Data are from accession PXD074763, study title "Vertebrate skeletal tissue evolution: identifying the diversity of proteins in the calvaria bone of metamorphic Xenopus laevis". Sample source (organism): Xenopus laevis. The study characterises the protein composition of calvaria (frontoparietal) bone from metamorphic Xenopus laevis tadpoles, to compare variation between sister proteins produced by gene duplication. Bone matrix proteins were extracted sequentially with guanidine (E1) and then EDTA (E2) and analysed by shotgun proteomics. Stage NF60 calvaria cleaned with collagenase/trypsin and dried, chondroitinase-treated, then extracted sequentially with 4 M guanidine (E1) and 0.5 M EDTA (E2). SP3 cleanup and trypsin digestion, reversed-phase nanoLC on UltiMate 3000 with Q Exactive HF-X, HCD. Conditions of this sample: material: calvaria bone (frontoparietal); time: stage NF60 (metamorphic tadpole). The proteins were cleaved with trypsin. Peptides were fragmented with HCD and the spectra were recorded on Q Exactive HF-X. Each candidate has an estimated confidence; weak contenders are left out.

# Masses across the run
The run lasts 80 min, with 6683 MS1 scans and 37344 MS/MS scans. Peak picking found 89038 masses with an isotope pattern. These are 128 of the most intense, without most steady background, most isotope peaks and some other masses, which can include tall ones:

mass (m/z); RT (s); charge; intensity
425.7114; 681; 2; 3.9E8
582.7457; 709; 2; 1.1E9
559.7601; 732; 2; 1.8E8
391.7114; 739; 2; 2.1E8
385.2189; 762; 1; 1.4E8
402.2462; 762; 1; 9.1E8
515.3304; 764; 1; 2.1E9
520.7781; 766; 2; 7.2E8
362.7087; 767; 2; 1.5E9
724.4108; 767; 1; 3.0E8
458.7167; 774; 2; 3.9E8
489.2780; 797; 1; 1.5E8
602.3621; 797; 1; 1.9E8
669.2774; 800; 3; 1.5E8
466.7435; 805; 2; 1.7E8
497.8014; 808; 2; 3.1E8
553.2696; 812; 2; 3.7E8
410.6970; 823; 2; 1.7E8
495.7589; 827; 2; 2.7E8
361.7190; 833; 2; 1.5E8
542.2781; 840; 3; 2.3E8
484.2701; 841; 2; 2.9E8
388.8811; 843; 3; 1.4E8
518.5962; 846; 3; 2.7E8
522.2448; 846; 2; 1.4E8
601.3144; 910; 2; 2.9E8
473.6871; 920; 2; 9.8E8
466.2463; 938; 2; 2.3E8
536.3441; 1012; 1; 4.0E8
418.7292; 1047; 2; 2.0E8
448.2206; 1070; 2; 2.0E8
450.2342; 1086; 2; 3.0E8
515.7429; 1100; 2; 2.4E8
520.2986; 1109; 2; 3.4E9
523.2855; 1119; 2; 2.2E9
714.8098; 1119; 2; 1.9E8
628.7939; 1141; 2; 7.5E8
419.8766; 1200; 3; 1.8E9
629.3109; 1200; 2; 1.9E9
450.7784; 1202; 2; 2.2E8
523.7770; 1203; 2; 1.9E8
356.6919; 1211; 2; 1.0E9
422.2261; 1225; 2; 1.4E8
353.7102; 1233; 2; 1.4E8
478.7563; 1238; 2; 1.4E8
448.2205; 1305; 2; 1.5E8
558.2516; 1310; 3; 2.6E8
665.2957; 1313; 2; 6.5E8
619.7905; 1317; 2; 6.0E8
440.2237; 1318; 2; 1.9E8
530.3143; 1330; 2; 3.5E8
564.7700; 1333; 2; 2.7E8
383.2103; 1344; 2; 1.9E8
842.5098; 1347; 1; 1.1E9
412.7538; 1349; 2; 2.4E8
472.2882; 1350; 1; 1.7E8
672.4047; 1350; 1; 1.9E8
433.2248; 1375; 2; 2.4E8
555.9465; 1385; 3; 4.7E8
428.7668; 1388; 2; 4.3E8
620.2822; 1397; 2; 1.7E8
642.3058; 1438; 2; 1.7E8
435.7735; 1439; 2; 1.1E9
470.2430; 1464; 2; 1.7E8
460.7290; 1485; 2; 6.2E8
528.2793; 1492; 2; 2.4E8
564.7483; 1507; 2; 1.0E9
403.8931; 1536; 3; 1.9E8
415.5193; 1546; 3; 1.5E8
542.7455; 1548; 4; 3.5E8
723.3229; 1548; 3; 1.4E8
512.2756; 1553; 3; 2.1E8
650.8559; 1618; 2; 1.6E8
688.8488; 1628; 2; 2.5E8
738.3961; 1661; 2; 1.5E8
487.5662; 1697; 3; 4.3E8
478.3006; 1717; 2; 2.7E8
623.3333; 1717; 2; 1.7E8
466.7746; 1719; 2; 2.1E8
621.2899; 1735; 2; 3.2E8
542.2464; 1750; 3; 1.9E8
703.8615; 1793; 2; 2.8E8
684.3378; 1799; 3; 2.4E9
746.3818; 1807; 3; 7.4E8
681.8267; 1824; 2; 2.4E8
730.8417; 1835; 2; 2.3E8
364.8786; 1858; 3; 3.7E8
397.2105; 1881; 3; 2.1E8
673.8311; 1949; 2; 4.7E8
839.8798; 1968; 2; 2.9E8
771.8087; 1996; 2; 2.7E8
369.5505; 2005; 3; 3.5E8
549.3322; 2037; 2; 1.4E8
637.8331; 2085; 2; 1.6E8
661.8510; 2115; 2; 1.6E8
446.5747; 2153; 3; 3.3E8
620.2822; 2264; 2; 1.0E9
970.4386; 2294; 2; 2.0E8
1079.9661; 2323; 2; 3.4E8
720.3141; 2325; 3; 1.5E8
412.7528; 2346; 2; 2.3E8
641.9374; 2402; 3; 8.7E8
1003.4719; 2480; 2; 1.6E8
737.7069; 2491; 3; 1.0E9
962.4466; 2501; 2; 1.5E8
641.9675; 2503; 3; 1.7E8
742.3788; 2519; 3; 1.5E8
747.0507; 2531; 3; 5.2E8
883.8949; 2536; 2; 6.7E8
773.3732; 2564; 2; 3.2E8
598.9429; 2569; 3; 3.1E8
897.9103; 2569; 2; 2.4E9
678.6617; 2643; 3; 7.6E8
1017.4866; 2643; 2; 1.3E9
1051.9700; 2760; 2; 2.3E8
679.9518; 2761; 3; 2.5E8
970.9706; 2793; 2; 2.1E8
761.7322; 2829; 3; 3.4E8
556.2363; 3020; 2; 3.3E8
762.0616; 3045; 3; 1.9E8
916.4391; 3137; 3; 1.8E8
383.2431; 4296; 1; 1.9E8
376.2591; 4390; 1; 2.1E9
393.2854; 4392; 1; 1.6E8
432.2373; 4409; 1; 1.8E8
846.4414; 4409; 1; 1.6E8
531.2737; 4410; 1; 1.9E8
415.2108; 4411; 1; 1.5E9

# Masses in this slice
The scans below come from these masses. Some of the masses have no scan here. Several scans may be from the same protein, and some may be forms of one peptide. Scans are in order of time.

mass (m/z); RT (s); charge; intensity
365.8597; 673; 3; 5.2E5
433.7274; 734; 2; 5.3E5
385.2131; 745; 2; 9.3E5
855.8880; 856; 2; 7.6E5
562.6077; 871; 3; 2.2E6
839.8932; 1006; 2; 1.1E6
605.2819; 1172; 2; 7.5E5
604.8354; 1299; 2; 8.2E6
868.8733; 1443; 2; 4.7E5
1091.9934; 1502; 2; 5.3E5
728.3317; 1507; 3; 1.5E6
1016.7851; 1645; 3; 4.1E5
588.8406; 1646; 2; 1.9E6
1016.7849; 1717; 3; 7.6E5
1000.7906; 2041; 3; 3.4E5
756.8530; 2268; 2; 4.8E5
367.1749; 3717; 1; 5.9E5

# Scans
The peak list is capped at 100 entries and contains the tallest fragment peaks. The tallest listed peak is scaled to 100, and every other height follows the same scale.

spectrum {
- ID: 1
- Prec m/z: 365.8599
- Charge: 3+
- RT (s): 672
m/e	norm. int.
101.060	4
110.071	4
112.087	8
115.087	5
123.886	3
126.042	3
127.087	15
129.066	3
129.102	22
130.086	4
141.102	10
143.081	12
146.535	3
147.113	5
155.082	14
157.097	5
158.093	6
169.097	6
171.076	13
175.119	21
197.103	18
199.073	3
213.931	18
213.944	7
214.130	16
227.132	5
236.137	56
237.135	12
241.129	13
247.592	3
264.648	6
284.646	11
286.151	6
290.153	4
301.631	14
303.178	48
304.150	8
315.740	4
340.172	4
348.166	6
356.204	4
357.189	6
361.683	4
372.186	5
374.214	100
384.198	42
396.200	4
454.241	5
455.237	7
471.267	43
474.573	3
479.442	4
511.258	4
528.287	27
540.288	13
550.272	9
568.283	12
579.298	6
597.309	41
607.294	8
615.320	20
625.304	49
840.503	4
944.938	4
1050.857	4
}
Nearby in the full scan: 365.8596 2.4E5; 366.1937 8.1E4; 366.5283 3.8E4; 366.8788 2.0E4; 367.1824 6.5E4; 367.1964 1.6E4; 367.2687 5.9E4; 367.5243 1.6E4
Ranking:
- GRP[+15.9949]GPSGPAGAR [75%]
From: Collagen alpha-1(II) chain (col1a1.L, A0A1L8ESC0), if the peptide is right
Identified fragments: 112.087 is imm R-NH3, 127.087 is int(GP-CO), 129.066 is int(AG), 141.102 is int(PA-CO), 143.081 is int(P[+15.9949]G-CO), 155.082 is int(GP), 158.093 is y1-NH3, 169.097 is int(PA), 171.076 is int(P[+15.9949]G), 175.119 is y1, 197.103 is b2-NH3, 214.130 is b2, 236.137 is y5 2+, 241.129 is b5 2+, 264.648 is y6 2+, 284.646 is b6 2+, 286.151 is y3-NH3, 303.178 is y3, 304.150 is b7-H2O 2+, 356.204 is y4-H2O, 357.189 is y4-NH3, 361.683 is b8 2+, 374.214 is y4, 384.198 is b4, 454.241 is y5-NH3, 471.267 is y5, 511.258 is y6-NH3, 528.287 is y6, 540.288 is a6, 550.272 is b6-H2O, 568.283 is b6, 597.309 is y7-H2O, 607.294 is b7-H2O, 615.320 is y7, 625.304 is b7

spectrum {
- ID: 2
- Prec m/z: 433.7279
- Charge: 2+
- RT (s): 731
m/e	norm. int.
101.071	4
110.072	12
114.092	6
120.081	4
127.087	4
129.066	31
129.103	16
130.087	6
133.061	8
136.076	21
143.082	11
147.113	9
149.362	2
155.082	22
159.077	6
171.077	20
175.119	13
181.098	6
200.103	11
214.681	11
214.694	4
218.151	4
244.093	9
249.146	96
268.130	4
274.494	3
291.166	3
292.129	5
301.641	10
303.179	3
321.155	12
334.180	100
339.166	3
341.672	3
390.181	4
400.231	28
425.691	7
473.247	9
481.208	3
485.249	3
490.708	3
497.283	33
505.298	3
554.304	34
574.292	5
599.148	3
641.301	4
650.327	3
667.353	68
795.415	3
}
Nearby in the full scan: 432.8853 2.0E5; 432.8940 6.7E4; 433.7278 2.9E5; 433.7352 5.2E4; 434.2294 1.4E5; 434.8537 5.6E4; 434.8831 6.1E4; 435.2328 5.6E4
Ranking:
- AGAP[+15.9949]GPPGAR [90%]
From: Collagen alpha-1(II) chain (col1a1.L, A0A1L8ESC0)
Identified fragments: 101.071 is a2, 127.087 is int(GP-CO), 129.066 is b2, 143.082 is int(P[+15.9949]G-CO), 155.082 is int(GP), 171.077 is int(P[+15.9949]G), 175.119 is y1, 200.103 is b3, 249.146 is y5 2+, 268.130 is int(P[+15.9949]GP), 303.179 is y3, 334.180 is y7 2+, 339.166 is int(AP[+15.9949]GP), 400.231 is y4, 497.283 is y5, 554.304 is y6, 650.327 is y7-NH3, 667.353 is y7, 795.415 is y9

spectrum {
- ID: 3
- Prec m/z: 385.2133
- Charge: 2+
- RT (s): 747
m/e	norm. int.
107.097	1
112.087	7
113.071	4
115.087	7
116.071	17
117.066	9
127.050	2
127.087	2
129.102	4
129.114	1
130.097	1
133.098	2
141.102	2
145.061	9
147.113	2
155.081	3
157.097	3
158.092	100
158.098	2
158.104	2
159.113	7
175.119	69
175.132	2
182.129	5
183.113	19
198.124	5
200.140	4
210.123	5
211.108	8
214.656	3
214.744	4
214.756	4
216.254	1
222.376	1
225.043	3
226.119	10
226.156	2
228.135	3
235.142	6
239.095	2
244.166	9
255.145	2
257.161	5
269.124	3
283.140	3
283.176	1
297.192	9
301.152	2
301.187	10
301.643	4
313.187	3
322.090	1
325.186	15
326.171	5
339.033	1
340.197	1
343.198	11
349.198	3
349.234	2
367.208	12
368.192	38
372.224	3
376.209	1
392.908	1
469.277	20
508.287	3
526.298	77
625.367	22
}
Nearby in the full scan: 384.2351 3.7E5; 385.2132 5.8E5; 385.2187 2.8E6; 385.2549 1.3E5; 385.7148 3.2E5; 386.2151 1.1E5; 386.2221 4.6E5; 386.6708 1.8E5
Ranking:
- GSVGPAGPK [99%]
From: Collagen alpha-1(II) chain (col1a1.L, A0A1L8ESC0)
Identified fragments: 117.066 is a2, 127.050 is b2-H2O, 129.102 is y1-H2O, 145.061 is b2, 147.113 is y1, 226.119 is b3-H2O, 226.156 is y2-H2O, 235.142 is y5 2+, 244.166 is y2, 283.140 is b4-H2O, 283.176 is y3-H2O, 301.152 is b4, 301.187 is y3, 313.187 is y7 2+, 325.186 is int(VGPA), 372.224 is y4, 376.209 is precursor-H2O 2+, 469.277 is y5, 526.298 is y6, 625.367 is y7

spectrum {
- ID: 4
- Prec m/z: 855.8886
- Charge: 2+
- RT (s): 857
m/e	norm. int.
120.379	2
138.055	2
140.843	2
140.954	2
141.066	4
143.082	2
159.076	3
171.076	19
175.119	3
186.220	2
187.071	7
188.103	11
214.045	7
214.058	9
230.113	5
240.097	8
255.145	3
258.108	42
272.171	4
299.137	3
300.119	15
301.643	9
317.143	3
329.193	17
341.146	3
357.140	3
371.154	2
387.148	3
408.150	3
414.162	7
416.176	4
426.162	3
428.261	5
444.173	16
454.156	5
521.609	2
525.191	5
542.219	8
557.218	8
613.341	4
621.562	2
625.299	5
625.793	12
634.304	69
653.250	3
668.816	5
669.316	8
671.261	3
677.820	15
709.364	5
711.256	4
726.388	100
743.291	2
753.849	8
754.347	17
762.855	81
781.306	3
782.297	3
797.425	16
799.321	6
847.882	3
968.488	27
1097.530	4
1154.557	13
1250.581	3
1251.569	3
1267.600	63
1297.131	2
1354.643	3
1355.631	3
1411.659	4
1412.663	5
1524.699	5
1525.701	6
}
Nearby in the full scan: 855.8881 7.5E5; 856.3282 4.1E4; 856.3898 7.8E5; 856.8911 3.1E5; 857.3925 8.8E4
Ranking:
- GEP[+15.9949]GSP[+15.9949]GENGAP[+15.9949]GQVGPR [90%]
From: Collagen alpha-1(II) chain (col1a1.L, A0A1L8ESC0)
Identified fragments: 143.082 is int(P[+15.9949]G-CO), 159.076 is a2, 171.076 is int(P[+15.9949]G), 175.119 is y1, 187.071 is b2, 240.097 is int(P[+15.9949]GS-H2O), 255.145 is y2-NH3, 258.108 is int(P[+15.9949]GS), 272.171 is y2, 299.137 is int(P[+15.9949]GQ), 300.119 is b3, 329.193 is y3, 357.140 is b4, 371.154 is int(P[+15.9949]GSP[+15.9949]), 387.148 is int(EP[+15.9949]GS), 414.162 is int(P[+15.9949]GEN), 416.176 is a5, 426.162 is b5-H2O, 428.261 is y4, 444.173 is b5, 542.219 is int(P[+15.9949]GENGA), 557.218 is b6, 613.341 is y6, 625.299 is y13-H2O 2+, 625.793 is y13-NH3 2+, 634.304 is y13 2+, 668.816 is y14-H2O 2+, 677.820 is y14 2+, 709.364 is y7-NH3, 726.388 is y7, 743.291 is b8, 753.849 is y16-H2O 2+, 754.347 is y16-NH3 2+, 762.855 is y16 2+, 797.425 is y8, 968.488 is y10, 1097.530 is y11, 1154.557 is y12, 1250.581 is y13-NH3, 1267.600 is y13, 1354.643 is y14, 1411.659 is y15, 1412.663 is y15 isotope, 1524.699 is y16, 1525.701 is y16 isotope

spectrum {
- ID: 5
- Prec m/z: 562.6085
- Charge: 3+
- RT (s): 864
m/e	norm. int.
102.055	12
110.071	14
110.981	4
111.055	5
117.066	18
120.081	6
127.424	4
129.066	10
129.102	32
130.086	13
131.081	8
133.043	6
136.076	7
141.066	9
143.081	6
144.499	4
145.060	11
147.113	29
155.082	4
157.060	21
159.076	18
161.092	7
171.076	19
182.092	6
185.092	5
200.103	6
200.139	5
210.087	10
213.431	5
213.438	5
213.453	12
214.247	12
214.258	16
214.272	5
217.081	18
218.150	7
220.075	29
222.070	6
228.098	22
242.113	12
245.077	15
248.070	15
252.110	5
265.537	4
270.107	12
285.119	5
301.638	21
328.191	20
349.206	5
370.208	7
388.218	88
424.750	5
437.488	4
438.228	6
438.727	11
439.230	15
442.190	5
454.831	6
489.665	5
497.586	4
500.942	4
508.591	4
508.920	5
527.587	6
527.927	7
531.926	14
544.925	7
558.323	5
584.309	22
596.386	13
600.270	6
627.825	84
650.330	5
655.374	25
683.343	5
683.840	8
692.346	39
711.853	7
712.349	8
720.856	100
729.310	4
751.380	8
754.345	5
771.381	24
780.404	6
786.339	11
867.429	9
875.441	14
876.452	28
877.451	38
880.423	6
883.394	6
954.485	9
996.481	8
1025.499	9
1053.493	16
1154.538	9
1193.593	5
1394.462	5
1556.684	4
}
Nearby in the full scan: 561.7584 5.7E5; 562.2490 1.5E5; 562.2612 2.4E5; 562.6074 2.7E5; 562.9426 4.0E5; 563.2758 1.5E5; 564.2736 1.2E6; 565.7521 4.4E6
Ranking:
- GSTGESGRP[+15.9949]GEPGLP[+15.9949]GAK [70%]
From: Collagen alpha-1(II) chain (col1a1.L, A0A1L8ESC0), if the peptide is right
Identified fragments: 102.055 is imm E, 117.066 is a2, 129.066 is int(GA), 129.102 is y1-H2O, 130.086 is y1-NH3, 131.081 is int(TG-CO), 141.066 is int(TG-H2O), 143.081 is int(P[+15.9949]G-CO), 145.060 is b2, 147.113 is y1, 155.082 is int(PG), 159.076 is int(TG), 171.076 is int(P[+15.9949]G), 200.139 is y2-H2O, 217.081 is int(ES), 218.150 is y2, 228.098 is b3-H2O, 242.113 is int(P[+15.9949]GA), 285.119 is b4-H2O, 328.191 is y7 2+, 370.208 is y4-H2O, 388.218 is y4, 558.323 is y6, 584.309 is y12 2+, 627.825 is y13 2+, 655.374 is y7, 683.343 is y14-H2O 2+, 683.840 is y14-H2O 2+ isotope, 692.346 is y14 2+, 711.853 is y15-H2O 2+, 712.349 is y15-NH3 2+, 720.856 is y15 2+, 771.381 is y16 2+, 954.485 is y10

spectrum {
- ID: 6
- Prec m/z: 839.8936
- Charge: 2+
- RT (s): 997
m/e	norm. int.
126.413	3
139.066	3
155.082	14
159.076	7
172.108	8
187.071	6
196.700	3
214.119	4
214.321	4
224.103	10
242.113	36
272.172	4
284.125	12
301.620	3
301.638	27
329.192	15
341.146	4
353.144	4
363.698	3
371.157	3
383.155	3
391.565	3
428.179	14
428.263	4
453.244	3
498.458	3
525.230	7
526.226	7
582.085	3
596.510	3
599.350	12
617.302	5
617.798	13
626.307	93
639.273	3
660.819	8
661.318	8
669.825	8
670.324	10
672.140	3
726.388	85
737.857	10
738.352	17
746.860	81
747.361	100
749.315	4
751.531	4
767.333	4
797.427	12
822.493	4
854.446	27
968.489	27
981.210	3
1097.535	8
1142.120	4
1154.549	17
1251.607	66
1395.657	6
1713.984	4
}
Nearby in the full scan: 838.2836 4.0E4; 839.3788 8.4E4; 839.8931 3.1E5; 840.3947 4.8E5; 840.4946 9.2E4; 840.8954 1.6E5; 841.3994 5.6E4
Compared with scan 4, the neutral mass is about 31.99 Da lighter. Shared peaks include scan 4's y2, y3, y4, y7, y8, y10, y11 and y12. Moved by the same mass, divided by the ion's charge: scan 4's b6 to 525.230, y16 2+ to 746.860.
Ranking:
- GEPGSPGENGAP[+15.9949]GQVGPR [70%]
From: Collagen alpha-1(II) chain (col1a1.L, A0A1L8ESC0), if the peptide is right
Identified fragments: 155.082 is int(PG), 159.076 is a2, 187.071 is b2, 224.103 is int(PGS-H2O), 242.113 is int(PGS), 272.172 is y2, 284.125 is b3, 329.192 is y3, 341.146 is b4, 371.157 is int(EPGS), 428.179 is b5, 428.263 is y4, 525.230 is b6, 526.226 is int(PGENGA), 617.302 is y13-H2O 2+, 617.798 is y13-NH3 2+, 626.307 is y13 2+, 660.819 is y14-H2O 2+, 661.318 is y14-NH3 2+, 669.825 is y14 2+, 670.324 is y14 2+ isotope, 726.388 is y7, 737.857 is y16-H2O 2+, 738.352 is y16-NH3 2+, 746.860 is y16 2+, 747.361 is y16 2+ isotope, 797.427 is y8, 854.446 is y9, 968.489 is y10, 1097.535 is y11, 1154.549 is y12, 1251.607 is y13, 1395.657 is y15

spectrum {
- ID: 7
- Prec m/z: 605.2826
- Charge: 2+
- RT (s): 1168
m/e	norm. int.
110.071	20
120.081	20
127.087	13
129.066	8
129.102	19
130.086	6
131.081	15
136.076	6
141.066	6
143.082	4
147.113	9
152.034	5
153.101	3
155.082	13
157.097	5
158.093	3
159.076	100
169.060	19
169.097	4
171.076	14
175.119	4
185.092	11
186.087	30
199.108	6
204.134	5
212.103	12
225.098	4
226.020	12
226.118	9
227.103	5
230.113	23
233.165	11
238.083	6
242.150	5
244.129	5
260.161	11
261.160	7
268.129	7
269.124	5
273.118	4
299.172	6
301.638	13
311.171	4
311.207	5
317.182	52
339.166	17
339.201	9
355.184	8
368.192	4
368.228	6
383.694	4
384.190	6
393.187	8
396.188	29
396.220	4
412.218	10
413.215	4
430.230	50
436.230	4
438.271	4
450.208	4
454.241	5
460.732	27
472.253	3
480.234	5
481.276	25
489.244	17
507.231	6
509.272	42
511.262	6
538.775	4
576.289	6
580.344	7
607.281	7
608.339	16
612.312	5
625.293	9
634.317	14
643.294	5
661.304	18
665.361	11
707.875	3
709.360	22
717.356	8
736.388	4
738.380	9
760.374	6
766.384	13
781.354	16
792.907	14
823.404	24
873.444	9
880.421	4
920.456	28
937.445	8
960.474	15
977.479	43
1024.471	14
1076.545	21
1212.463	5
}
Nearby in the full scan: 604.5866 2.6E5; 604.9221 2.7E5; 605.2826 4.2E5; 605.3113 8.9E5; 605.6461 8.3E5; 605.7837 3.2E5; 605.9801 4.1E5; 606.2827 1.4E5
Ranking:
- GQSGVM[+15.9949]GFP[+15.9949]GP[+15.9949]K [90%]
From: Collagen alpha-1(II) chain (col1a1.L, A0A1L8ESC0)
Identified fragments: 120.081 is imm F, 129.102 is y1-H2O, 130.086 is y1-NH3, 147.113 is y1, 158.093 is a2, 169.060 is b2-NH3, 186.087 is b2, 226.118 is int(SGV-H2O), 242.150 is y2-H2O, 244.129 is int(SGV), 260.161 is y2, 273.118 is b3, 299.172 is y3-H2O, 317.182 is y3, 412.218 is y4-H2O, 430.230 is y4, 634.317 is y6, 717.356 is y7-CH4SO, 781.354 is y7, 873.444 is y9-CH4SO, 880.421 is y8, 937.445 is y9, 960.474 is y10-CH4SO, 1024.471 is y10

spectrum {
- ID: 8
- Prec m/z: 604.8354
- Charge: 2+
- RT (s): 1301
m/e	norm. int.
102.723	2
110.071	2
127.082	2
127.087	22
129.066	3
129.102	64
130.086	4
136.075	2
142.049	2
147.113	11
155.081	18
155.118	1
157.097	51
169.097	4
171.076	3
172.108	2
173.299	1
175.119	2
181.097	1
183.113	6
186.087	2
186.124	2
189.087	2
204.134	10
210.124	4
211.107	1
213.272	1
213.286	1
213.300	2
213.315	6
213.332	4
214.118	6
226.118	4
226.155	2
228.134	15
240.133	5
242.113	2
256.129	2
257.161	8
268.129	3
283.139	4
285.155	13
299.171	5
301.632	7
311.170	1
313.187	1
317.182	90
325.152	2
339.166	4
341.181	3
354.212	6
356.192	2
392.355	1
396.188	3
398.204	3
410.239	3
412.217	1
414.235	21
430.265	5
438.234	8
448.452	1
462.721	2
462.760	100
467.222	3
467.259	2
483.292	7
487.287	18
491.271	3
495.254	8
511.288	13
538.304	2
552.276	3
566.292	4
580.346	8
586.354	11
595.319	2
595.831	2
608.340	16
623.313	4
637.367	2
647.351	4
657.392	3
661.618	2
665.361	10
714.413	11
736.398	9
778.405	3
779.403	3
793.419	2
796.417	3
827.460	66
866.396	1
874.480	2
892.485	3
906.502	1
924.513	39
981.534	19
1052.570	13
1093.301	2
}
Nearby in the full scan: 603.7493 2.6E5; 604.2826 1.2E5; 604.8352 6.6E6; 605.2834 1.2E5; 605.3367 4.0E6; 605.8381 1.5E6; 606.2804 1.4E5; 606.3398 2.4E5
Ranking:
- GVAGPP[+15.9949]GAVGLP[+15.9949]GK [75%]
From: Collagen alpha-1(II) chain (col1a1.L, A0A1L8ESC0), if the peptide is right
Identified fragments: 127.087 is int(GP-CO), 129.066 is int(AG), 129.102 is a2, 130.086 is y1-NH3, 147.113 is y1, 155.081 is int(GP), 157.097 is b2, 171.076 is int(P[+15.9949]G), 183.113 is int(PP[+15.9949]-CO), 186.124 is y2-H2O, 204.134 is y2, 210.124 is b3-H2O, 211.107 is int(PP[+15.9949]), 226.118 is int(AGP), 228.134 is b3, 242.113 is int(P[+15.9949]GA), 257.161 is a4, 268.129 is int(GPP[+15.9949]), 285.155 is b4, 299.171 is y3-H2O, 317.182 is y3, 325.152 is int(GPP[+15.9949]G), 339.166 is int(AGPP[+15.9949]), 341.181 is int(P[+15.9949]GAV), 398.204 is int(P[+15.9949]GAVG), 414.235 is y9 2+, 430.265 is y4, 438.234 is int(PP[+15.9949]GAV), 462.760 is y10 2+, 467.259 is a6, 487.287 is y5, 491.271 is y11 2+, 495.254 is b6, 511.288 is int(P[+15.9949]GAVGL), 552.276 is b7, 586.354 is y6, 595.319 is a8, 595.831 is precursor-H2O 2+, 623.313 is b8, 657.392 is y7, 714.413 is y8, 779.403 is b10, 827.460 is y9, 874.480 is b11-H2O, 892.485 is b11, 924.513 is y10, 981.534 is y11, 1052.570 is y12

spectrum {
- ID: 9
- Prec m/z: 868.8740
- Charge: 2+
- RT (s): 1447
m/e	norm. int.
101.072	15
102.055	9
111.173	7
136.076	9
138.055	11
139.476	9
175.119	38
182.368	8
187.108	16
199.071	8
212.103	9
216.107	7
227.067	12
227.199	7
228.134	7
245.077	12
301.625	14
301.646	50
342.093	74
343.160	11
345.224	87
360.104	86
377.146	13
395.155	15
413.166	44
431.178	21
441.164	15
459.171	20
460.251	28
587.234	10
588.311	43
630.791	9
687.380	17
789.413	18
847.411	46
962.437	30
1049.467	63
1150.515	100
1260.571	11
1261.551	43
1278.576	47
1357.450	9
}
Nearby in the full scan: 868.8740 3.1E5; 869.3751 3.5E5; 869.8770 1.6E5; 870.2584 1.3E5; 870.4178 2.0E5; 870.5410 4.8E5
Ranking:
- EDDVQTSDC[+57.0215]VQDGIR [99%]
From: Collagen alpha-1(II) chain (col1a1.L, A0A1L8ESC0)
Identified fragments: 101.072 is imm Q, 102.055 is a1, 175.119 is y1, 227.067 is b2-H2O, 228.134 is int(VQ), 245.077 is b2, 342.093 is b3-H2O, 343.160 is int(DVQ), 345.224 is y3, 360.104 is b3, 431.178 is a4, 441.164 is b4-H2O, 459.171 is b4, 460.251 is y4, 587.234 is b5, 588.311 is y5, 630.791 is y11-H2O 2+, 687.380 is y6, 847.411 is y7, 962.437 is y8, 1049.467 is y9, 1150.515 is y10, 1260.571 is y11-H2O, 1261.551 is y11-NH3, 1278.576 is y11

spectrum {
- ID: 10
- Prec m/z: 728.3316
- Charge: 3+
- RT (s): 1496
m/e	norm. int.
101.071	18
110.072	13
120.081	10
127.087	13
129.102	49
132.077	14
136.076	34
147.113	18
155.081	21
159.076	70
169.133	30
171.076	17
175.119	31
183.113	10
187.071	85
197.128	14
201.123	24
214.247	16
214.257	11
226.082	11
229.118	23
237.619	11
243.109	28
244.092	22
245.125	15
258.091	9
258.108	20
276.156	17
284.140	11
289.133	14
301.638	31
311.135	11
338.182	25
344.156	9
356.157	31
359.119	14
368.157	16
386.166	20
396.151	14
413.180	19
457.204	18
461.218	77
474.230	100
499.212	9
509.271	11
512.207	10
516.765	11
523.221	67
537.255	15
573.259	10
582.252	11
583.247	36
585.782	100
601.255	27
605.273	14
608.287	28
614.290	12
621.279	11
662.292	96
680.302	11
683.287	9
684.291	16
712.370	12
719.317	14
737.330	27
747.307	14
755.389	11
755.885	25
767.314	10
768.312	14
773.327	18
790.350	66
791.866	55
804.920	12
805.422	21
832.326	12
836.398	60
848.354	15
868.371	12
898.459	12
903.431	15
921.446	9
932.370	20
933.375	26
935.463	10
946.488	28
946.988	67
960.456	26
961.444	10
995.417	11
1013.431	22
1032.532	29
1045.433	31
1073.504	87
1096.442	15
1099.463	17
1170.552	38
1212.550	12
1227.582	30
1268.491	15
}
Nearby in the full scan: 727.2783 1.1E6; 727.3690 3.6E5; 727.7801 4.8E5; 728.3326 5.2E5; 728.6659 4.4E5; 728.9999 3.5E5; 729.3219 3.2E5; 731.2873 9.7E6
Ranking:
- GEAGASGAP[+15.9949]GGQGPP[+15.9949]GLQGMP[+15.9949]GER [65%]
From: Collagen alpha-1(II) chain (col1a1.L, A0A1L8ESC0), if the peptide is right
Identified fragments: 101.071 is imm Q, 127.087 is int(GP-CO), 155.081 is int(GP), 159.076 is a2, 171.076 is int(P[+15.9949]G), 175.119 is y1, 187.071 is b2, 237.619 is y4 2+, 243.109 is int(GGQ), 258.108 is b3, 344.156 is y3-NH3, 356.157 is int(P[+15.9949]GGQ), 368.157 is b5-H2O, 386.166 is b5, 413.180 is int(P[+15.9949]GGQG), 457.204 is y4-NH3, 474.230 is y4, 509.271 is int(PP[+15.9949]GLQ), 512.207 is b7-H2O, 537.255 is y10 2+, 573.259 is a8, 583.247 is b8-H2O, 585.782 is y11 2+, 601.255 is b8, 605.273 is y5, 614.290 is y12 2+, 662.292 is y6, 773.327 is y7-NH3, 790.350 is y7, 791.866 is y16 2+, 903.431 is y8, 960.456 is y9, 995.417 is b13-H2O, 1013.431 is b13, 1073.504 is y10, 1170.552 is y11, 1227.582 is y12

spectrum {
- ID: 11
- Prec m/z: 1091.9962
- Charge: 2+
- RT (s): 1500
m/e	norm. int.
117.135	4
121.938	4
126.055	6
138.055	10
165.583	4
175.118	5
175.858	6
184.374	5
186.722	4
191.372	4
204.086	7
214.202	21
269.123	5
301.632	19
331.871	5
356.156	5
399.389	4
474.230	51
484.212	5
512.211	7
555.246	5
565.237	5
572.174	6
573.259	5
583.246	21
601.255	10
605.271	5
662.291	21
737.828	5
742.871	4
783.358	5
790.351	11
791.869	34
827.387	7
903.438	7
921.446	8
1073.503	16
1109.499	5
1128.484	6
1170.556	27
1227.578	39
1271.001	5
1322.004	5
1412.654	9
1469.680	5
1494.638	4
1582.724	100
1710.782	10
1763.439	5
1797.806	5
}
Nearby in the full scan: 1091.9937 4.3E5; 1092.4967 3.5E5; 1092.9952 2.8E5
Ranking:
- GEAGASGAP[+15.9949]GGQGPP[+15.9949]GLQGMP[+15.9949]GER [75%]
From: Collagen alpha-1(II) chain (col1a1.L, A0A1L8ESC0), if the peptide is right
Identified fragments: 175.118 is y1, 356.156 is int(P[+15.9949]GGQ), 474.230 is y4, 512.211 is b7-H2O, 573.259 is a8, 583.246 is b8-H2O, 601.255 is b8, 605.271 is y5, 662.291 is y6, 783.358 is y16-NH3 2+, 790.351 is y7, 791.869 is y16 2+, 827.387 is y17 2+, 903.438 is y8, 1073.503 is y10, 1170.556 is y11, 1227.578 is y12, 1412.654 is y14, 1469.680 is y15, 1582.724 is y16, 1710.782 is y18, 1797.806 is y19

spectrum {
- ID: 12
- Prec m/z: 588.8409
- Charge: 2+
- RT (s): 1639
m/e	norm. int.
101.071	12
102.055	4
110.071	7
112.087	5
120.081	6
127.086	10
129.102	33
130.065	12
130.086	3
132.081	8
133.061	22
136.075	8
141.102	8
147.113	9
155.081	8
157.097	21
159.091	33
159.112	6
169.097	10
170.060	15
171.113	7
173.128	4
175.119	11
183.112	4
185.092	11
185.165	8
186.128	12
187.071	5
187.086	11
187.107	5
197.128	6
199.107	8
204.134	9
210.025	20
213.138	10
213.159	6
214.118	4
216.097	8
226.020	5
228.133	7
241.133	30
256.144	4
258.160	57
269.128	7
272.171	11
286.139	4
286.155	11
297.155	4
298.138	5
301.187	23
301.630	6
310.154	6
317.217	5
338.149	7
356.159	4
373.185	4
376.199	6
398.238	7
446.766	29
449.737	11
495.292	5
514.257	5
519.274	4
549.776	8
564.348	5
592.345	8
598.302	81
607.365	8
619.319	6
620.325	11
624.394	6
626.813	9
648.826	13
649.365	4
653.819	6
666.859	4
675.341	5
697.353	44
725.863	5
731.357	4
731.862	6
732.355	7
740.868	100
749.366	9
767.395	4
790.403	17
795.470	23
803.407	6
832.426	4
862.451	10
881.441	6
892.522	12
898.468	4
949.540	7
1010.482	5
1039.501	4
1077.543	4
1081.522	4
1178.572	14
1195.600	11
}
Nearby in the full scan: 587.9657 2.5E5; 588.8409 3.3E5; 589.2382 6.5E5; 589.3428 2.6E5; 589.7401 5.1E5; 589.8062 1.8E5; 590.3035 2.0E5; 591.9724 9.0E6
Ranking:
- GVAGPPGAVGLPGK [99%]
From: Collagen alpha-1(II) chain (col1a1.L, A0A1L8ESC0)
Identified fragments: 129.102 is a2, 130.086 is y1-NH3, 147.113 is y1, 157.097 is b2, 187.107 is y2-NH3, 204.134 is y2, 228.133 is b3, 301.187 is y3, 398.238 is y9 2+, 446.766 is y10 2+, 795.470 is y9, 892.522 is y10, 949.540 is y11

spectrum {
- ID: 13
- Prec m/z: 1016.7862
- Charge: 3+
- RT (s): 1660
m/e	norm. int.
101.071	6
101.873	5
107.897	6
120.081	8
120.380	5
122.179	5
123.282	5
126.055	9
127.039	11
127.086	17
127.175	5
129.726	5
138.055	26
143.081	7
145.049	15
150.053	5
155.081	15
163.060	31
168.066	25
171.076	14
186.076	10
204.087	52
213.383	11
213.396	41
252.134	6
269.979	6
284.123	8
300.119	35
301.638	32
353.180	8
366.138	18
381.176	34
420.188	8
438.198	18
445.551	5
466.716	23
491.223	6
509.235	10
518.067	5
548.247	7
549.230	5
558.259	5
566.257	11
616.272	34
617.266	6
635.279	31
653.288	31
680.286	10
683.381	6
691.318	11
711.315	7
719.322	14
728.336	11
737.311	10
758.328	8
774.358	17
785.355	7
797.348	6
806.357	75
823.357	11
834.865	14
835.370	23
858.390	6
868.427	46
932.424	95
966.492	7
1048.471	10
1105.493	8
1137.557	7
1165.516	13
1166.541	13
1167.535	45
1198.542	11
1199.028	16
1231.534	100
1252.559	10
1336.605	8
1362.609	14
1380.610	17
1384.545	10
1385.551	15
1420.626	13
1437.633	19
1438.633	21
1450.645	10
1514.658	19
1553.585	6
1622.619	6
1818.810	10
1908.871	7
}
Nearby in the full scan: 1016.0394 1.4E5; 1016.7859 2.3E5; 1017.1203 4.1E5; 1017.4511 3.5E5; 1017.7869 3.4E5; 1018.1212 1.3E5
Ranking:
- GPP[+15.9949]GPSGSP[+15.9949]GPQGFQGPPGEP[+15.9949]GEPGSSGAM[+15.9949]GPR [55%]
- GPPGP[+15.9949]SGSP[+15.9949]GPQGFQGPPGEP[+15.9949]GEPGSSGAM[+15.9949]GPR [10%]
The doubt is over which residue is modified.
From: Collagen alpha-1(II) chain (col1a1.L, A0A1L8ESC0), if the peptide is right
Identified fragments (first sequence): 101.071 is imm Q, 120.081 is imm F, 127.086 is a2, 143.081 is int(P[+15.9949]G-CO), 155.081 is b2, 171.076 is int(P[+15.9949]G), 252.134 is int(GPP), 284.123 is int(PGE), 300.119 is int(GEP[+15.9949]), 381.176 is int(PPGE), 466.716 is y10 2+, 491.223 is b6-H2O, 509.235 is b6, 548.247 is b7-H2O, 566.257 is b7, 616.272 is y13 2+, 635.279 is b8-H2O, 653.288 is b8, 691.318 is y7, 774.358 is y17-CH4SO 2+, 797.348 is y17-H2O 2+, 806.357 is y17 2+, 823.357 is b10, 834.865 is y18 2+, 835.370 is y9, 868.427 is y10-CH4SO, 932.424 is y10, 1048.471 is b12, 1105.493 is b13, 1167.535 is y13-CH4SO, 1198.542 is y25 2+, 1231.534 is y13, 1252.559 is b14, 1362.609 is y29 2+, 1380.610 is b15, 1437.633 is b16, 1438.633 is y31-H2O 2+, 1450.645 is y16-CH4SO, 1514.658 is y16

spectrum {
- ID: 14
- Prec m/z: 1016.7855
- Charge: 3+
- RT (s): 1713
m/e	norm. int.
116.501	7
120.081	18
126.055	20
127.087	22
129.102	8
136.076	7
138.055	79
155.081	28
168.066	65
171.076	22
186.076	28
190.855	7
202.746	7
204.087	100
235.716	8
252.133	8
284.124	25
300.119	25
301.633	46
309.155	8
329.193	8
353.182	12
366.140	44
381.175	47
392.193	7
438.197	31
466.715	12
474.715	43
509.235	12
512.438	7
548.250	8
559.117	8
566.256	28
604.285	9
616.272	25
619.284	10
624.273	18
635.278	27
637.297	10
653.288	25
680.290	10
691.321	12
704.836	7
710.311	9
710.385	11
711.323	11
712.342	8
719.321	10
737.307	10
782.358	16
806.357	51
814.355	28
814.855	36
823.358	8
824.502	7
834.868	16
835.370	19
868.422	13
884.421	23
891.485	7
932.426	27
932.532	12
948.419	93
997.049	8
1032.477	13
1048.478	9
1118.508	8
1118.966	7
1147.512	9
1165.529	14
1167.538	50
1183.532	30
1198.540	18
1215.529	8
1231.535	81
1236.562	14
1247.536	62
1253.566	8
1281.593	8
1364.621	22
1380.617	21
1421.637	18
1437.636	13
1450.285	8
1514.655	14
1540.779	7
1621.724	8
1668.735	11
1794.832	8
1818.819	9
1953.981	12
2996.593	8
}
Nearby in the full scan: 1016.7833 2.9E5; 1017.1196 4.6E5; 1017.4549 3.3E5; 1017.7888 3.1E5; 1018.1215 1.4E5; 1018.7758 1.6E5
Ranking:
- GPPGP[+15.9949]SGSP[+15.9949]GPQGFQGPPGEPGEP[+15.9949]GSSGAM[+15.9949]GPR [45%]
- GPPGP[+15.9949]SGSP[+15.9949]GPQGFQGPPGEP[+15.9949]GEPGSSGAM[+15.9949]GPR [20%]
- GPP[+15.9949]GPSGSP[+15.9949]GPQGFQGPPGEP[+15.9949]GEPGSSGAM[+15.9949]GPR [5%]
The doubt is over which residue is modified.
From: Collagen alpha-1(II) chain (col1a1.L, A0A1L8ESC0), if the peptide is right
Identified fragments (first sequence): 120.081 is imm F, 127.087 is a2, 155.081 is b2, 252.133 is b3, 284.124 is int(PGE), 300.119 is int(GEP[+15.9949]), 309.155 is b4, 329.193 is y3, 381.175 is int(PPGE), 438.197 is int(PGEPG), 474.715 is y10 2+, 509.235 is b6, 548.250 is b7-H2O, 566.256 is b7, 604.285 is y6, 616.272 is y13 2+, 635.278 is b8-H2O, 653.288 is b8, 691.321 is y7, 806.357 is y17 2+, 823.358 is b10, 834.868 is y18 2+, 835.370 is y9, 884.421 is y10-CH4SO, 948.419 is y10, 1048.478 is b12, 1167.538 is y13-CH4SO, 1198.540 is y25 2+, 1231.535 is y13, 1380.617 is b15, 1437.636 is b16, 1514.655 is y16, 1668.735 is y18

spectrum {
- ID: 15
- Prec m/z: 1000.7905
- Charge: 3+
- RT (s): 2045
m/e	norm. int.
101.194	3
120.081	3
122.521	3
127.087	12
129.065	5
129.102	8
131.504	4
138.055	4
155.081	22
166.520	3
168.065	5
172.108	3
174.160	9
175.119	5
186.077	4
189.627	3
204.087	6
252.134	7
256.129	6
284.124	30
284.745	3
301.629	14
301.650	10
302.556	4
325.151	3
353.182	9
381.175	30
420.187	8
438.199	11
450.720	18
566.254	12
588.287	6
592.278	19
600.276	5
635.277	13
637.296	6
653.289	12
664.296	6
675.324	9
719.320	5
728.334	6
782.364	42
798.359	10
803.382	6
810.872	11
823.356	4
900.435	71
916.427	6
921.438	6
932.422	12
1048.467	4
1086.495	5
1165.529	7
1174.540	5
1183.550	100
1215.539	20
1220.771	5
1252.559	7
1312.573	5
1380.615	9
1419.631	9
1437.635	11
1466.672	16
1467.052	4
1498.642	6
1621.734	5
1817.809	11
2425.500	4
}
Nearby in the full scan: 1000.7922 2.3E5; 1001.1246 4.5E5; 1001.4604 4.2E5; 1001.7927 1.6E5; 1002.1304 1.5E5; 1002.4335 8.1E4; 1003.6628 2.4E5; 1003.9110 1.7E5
Ranking:
- GPP[+15.9949]GPSGSP[+15.9949]GPQGFQGPPGEPGEPGASGAMGPR [70%]
From: a variant or close relative of Collagen alpha-1(II) chain (col1a1.L, A0A1L8ESC0), if the peptide is right
Identified fragments: 120.081 is imm F, 127.087 is a2, 129.065 is int(GA), 155.081 is b2, 175.119 is y1, 252.134 is int(GPP), 284.124 is int(PGE), 325.151 is b4, 381.175 is int(PPGE), 438.199 is int(PGEPG), 450.720 is y10 2+, 566.254 is b7, 588.287 is y6, 592.278 is y13 2+, 600.276 is int(P[+15.9949]GPQGF), 635.277 is b8-H2O, 653.289 is b8, 675.324 is y7, 782.364 is y17 2+, 803.382 is y9, 810.872 is y18 2+, 823.356 is b10, 900.435 is y10, 1048.467 is b12, 1086.495 is y12, 1174.540 is y25 2+, 1183.550 is y13, 1252.559 is b14, 1380.615 is b15, 1419.631 is b16-H2O, 1437.635 is b16, 1466.672 is y16, 1817.809 is b20

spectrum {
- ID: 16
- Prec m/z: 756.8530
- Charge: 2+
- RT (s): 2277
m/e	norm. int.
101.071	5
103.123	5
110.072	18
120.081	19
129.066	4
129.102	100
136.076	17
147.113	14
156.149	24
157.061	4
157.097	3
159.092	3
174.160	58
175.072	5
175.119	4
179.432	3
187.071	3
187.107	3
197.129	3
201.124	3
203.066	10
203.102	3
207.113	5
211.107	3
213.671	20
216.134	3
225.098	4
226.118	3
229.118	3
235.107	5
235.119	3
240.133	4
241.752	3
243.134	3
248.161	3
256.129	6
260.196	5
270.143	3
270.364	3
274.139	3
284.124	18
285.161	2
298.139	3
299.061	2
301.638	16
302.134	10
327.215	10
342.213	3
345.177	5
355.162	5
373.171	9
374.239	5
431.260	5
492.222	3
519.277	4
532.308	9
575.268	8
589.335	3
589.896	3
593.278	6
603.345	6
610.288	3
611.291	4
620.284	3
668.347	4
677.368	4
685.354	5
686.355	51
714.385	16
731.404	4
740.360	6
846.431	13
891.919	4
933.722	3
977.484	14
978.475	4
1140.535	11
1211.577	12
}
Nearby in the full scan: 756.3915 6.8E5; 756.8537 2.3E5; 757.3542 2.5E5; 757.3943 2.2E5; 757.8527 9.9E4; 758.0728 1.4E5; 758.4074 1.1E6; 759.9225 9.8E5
Ranking:
- N[+0.9840]SVAYMDQATGNLK [99%]
From: a variant or close relative of Collagen alpha-1(II) chain (col1a1.L, A0A1L8ESC0)
Identified fragments: 101.071 is imm Q, 129.102 is y1-H2O, 136.076 is imm Y, 147.113 is y1, 175.072 is a2, 203.066 is b2, 260.196 is y2, 274.139 is a3, 284.124 is b3-H2O, 302.134 is b3, 345.177 is a4, 355.162 is b4-H2O, 373.171 is b4, 374.239 is y3, 431.260 is y4, 532.308 is y5, 603.345 is y6, 731.404 is y7, 846.431 is y8, 1140.535 is y10, 1211.577 is y11

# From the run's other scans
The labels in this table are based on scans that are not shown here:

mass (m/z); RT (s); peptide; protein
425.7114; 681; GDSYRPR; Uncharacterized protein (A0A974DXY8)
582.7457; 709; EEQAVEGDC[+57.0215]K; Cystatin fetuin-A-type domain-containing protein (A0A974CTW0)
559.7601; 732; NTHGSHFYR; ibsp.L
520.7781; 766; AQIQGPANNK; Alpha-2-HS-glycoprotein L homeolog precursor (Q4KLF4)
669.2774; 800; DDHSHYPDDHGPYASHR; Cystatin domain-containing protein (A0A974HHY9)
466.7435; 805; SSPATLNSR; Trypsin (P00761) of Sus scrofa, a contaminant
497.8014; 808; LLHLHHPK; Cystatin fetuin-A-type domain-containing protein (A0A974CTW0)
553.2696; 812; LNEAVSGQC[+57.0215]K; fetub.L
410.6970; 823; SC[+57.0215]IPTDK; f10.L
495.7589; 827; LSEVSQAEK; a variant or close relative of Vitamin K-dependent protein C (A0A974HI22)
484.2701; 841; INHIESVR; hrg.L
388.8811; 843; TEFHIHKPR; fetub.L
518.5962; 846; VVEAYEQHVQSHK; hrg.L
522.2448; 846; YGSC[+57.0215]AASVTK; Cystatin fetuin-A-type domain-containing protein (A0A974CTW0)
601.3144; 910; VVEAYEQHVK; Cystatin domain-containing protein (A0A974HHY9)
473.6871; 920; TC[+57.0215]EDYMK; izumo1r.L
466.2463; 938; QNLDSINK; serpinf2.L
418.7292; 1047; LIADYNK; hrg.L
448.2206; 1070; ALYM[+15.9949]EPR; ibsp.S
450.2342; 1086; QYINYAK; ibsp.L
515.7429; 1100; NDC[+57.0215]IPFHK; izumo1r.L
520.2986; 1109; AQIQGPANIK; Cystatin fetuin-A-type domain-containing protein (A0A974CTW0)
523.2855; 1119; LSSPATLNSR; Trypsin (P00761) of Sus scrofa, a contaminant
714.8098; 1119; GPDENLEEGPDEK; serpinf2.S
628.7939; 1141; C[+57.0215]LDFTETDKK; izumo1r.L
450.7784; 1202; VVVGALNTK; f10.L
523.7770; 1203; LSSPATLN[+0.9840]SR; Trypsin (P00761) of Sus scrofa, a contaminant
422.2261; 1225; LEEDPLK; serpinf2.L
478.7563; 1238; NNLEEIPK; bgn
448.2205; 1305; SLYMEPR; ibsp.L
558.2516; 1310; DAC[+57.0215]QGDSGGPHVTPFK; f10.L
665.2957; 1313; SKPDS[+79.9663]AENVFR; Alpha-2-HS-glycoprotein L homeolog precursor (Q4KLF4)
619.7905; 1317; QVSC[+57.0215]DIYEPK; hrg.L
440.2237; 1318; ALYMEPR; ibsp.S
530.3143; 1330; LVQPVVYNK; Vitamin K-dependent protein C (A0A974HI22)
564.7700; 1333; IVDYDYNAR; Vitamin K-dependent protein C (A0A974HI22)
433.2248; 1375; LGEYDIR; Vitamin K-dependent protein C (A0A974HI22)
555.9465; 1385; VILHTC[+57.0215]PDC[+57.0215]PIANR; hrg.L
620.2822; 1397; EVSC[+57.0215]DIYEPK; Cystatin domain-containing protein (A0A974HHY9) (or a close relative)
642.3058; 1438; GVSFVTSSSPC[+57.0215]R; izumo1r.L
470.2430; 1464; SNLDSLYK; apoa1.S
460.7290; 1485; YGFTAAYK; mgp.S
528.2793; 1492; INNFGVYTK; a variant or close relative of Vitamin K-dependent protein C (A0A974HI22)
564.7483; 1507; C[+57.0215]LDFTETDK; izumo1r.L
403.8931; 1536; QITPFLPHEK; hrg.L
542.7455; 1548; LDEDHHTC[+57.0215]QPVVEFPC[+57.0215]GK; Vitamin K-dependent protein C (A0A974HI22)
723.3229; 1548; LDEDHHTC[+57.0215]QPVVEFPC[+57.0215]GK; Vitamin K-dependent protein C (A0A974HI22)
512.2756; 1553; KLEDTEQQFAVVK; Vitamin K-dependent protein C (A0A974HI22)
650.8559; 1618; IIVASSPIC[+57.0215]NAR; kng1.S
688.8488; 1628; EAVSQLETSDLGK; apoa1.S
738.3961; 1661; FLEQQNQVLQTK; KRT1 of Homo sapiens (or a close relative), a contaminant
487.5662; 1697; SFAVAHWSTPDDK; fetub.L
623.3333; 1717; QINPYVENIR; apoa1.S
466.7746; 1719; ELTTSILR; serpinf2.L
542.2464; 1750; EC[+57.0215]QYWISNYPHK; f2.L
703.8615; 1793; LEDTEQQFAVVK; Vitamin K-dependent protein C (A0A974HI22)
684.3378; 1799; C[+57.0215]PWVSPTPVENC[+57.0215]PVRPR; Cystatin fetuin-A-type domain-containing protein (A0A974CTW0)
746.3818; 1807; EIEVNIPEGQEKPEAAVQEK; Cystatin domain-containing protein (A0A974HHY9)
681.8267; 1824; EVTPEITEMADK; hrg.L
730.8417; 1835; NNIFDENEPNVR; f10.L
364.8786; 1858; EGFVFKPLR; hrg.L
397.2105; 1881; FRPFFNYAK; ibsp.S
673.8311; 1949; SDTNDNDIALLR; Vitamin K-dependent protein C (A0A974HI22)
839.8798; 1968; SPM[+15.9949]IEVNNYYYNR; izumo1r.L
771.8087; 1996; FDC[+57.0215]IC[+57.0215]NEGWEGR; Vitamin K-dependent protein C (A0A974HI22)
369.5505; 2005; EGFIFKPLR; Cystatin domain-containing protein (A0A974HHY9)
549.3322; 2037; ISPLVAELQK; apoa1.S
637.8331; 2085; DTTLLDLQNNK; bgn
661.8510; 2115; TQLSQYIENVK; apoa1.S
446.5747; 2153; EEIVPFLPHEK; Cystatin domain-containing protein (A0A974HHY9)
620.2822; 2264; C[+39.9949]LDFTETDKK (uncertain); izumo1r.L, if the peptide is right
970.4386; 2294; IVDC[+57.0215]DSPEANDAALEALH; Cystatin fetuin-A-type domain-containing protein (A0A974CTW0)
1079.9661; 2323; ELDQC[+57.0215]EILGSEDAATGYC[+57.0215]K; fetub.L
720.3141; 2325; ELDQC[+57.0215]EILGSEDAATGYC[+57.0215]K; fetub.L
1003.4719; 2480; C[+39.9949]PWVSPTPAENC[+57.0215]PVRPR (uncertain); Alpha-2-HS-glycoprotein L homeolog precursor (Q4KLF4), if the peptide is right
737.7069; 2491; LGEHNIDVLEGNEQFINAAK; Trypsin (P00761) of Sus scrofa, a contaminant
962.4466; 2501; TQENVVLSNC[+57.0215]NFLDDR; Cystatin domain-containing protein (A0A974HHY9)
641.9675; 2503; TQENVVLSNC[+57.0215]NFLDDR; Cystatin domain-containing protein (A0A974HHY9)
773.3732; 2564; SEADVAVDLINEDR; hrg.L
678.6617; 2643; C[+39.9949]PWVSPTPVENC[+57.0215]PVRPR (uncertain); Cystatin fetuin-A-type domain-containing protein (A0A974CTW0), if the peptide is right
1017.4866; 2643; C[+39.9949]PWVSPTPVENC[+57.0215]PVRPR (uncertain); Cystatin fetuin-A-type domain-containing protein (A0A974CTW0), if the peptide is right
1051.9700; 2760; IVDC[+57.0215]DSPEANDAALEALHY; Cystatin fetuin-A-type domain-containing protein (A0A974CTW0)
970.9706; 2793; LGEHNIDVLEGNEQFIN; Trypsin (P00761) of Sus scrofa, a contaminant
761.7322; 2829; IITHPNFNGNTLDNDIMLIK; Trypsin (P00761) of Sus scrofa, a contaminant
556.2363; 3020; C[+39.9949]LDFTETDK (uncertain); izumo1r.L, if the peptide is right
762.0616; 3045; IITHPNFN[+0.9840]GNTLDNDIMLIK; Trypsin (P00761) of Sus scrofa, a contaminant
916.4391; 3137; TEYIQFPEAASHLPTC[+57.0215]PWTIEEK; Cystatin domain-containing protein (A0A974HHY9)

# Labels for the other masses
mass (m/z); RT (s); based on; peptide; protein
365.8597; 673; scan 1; GRP[+15.9949]GPSGPAGAR (uncertain); col1a1.L, if the peptide is right
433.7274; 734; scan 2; AGAP[+15.9949]GPPGAR; col1a1.L
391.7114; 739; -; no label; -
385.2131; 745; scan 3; GSVGPAGPK; col1a1.L
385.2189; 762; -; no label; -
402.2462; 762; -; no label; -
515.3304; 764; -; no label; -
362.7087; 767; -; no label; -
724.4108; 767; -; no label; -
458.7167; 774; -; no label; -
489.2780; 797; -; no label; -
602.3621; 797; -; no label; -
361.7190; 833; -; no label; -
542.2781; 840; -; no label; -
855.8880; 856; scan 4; GEP[+15.9949]GSP[+15.9949]GENGAP[+15.9949]GQVGPR; col1a1.L
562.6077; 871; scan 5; GSTGESGRP[+15.9949]GEPGLP[+15.9949]GAK (uncertain); col1a1.L, if the peptide is right
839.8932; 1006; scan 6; GEPGSPGENGAP[+15.9949]GQVGPR (uncertain); col1a1.L, if the peptide is right
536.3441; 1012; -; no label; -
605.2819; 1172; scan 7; GQSGVM[+15.9949]GFP[+15.9949]GP[+15.9949]K; col1a1.L
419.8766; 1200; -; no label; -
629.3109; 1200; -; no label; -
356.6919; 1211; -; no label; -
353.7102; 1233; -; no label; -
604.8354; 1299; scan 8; GVAGPP[+15.9949]GAVGLP[+15.9949]GK (uncertain); col1a1.L, if the peptide is right
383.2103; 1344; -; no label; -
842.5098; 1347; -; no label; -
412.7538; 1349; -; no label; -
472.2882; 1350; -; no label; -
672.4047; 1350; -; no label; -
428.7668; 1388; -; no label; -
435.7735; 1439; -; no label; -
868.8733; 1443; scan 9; EDDVQTSDC[+57.0215]VQDGIR; col1a1.L
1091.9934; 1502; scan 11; GEAGASGAP[+15.9949]GGQGPP[+15.9949]GLQGMP[+15.9949]GER (uncertain); col1a1.L, if the peptide is right
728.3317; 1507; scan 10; GEAGASGAP[+15.9949]GGQGPP[+15.9949]GLQGMP[+15.9949]GER (uncertain); col1a1.L, if the peptide is right
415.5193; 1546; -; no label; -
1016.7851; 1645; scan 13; GPP[+15.9949]GPSGSP[+15.9949]GPQGFQGPPGEP[+15.9949]GEPGSSGAM[+15.9949]GPR (uncertain); col1a1.L, if the peptide is right
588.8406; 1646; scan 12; GVAGPPGAVGLPGK; col1a1.L
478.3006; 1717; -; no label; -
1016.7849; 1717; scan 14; GPPGP[+15.9949]SGSP[+15.9949]GPQGFQGPPGEPGEP[+15.9949]GSSGAM[+15.9949]GPR (only a guess); col1a1.L, if the peptide is right
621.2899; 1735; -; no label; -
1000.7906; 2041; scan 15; GPP[+15.9949]GPSGSP[+15.9949]GPQGFQGPPGEPGEPGASGAMGPR (uncertain); a variant or close relative of col1a1.L, if the peptide is right
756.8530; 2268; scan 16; N[+0.9840]SVAYMDQATGNLK; a variant or close relative of col1a1.L
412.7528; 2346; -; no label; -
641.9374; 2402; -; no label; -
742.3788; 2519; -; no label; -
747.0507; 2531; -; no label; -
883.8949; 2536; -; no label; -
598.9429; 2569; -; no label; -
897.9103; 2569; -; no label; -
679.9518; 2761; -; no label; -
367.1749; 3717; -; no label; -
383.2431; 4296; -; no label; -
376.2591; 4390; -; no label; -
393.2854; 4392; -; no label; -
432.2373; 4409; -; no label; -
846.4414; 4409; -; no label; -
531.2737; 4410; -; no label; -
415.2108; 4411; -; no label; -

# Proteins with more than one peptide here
- Scans 2, 3, 4, 7, 9, 12 and 16: 7 peptides of Collagen alpha-1(II) chain (col1a1.L, A0A1L8ESC0) or of its close relatives. Scans 1, 5, 6, 8, 10, 11, 13, 14 and 15 may belong here too.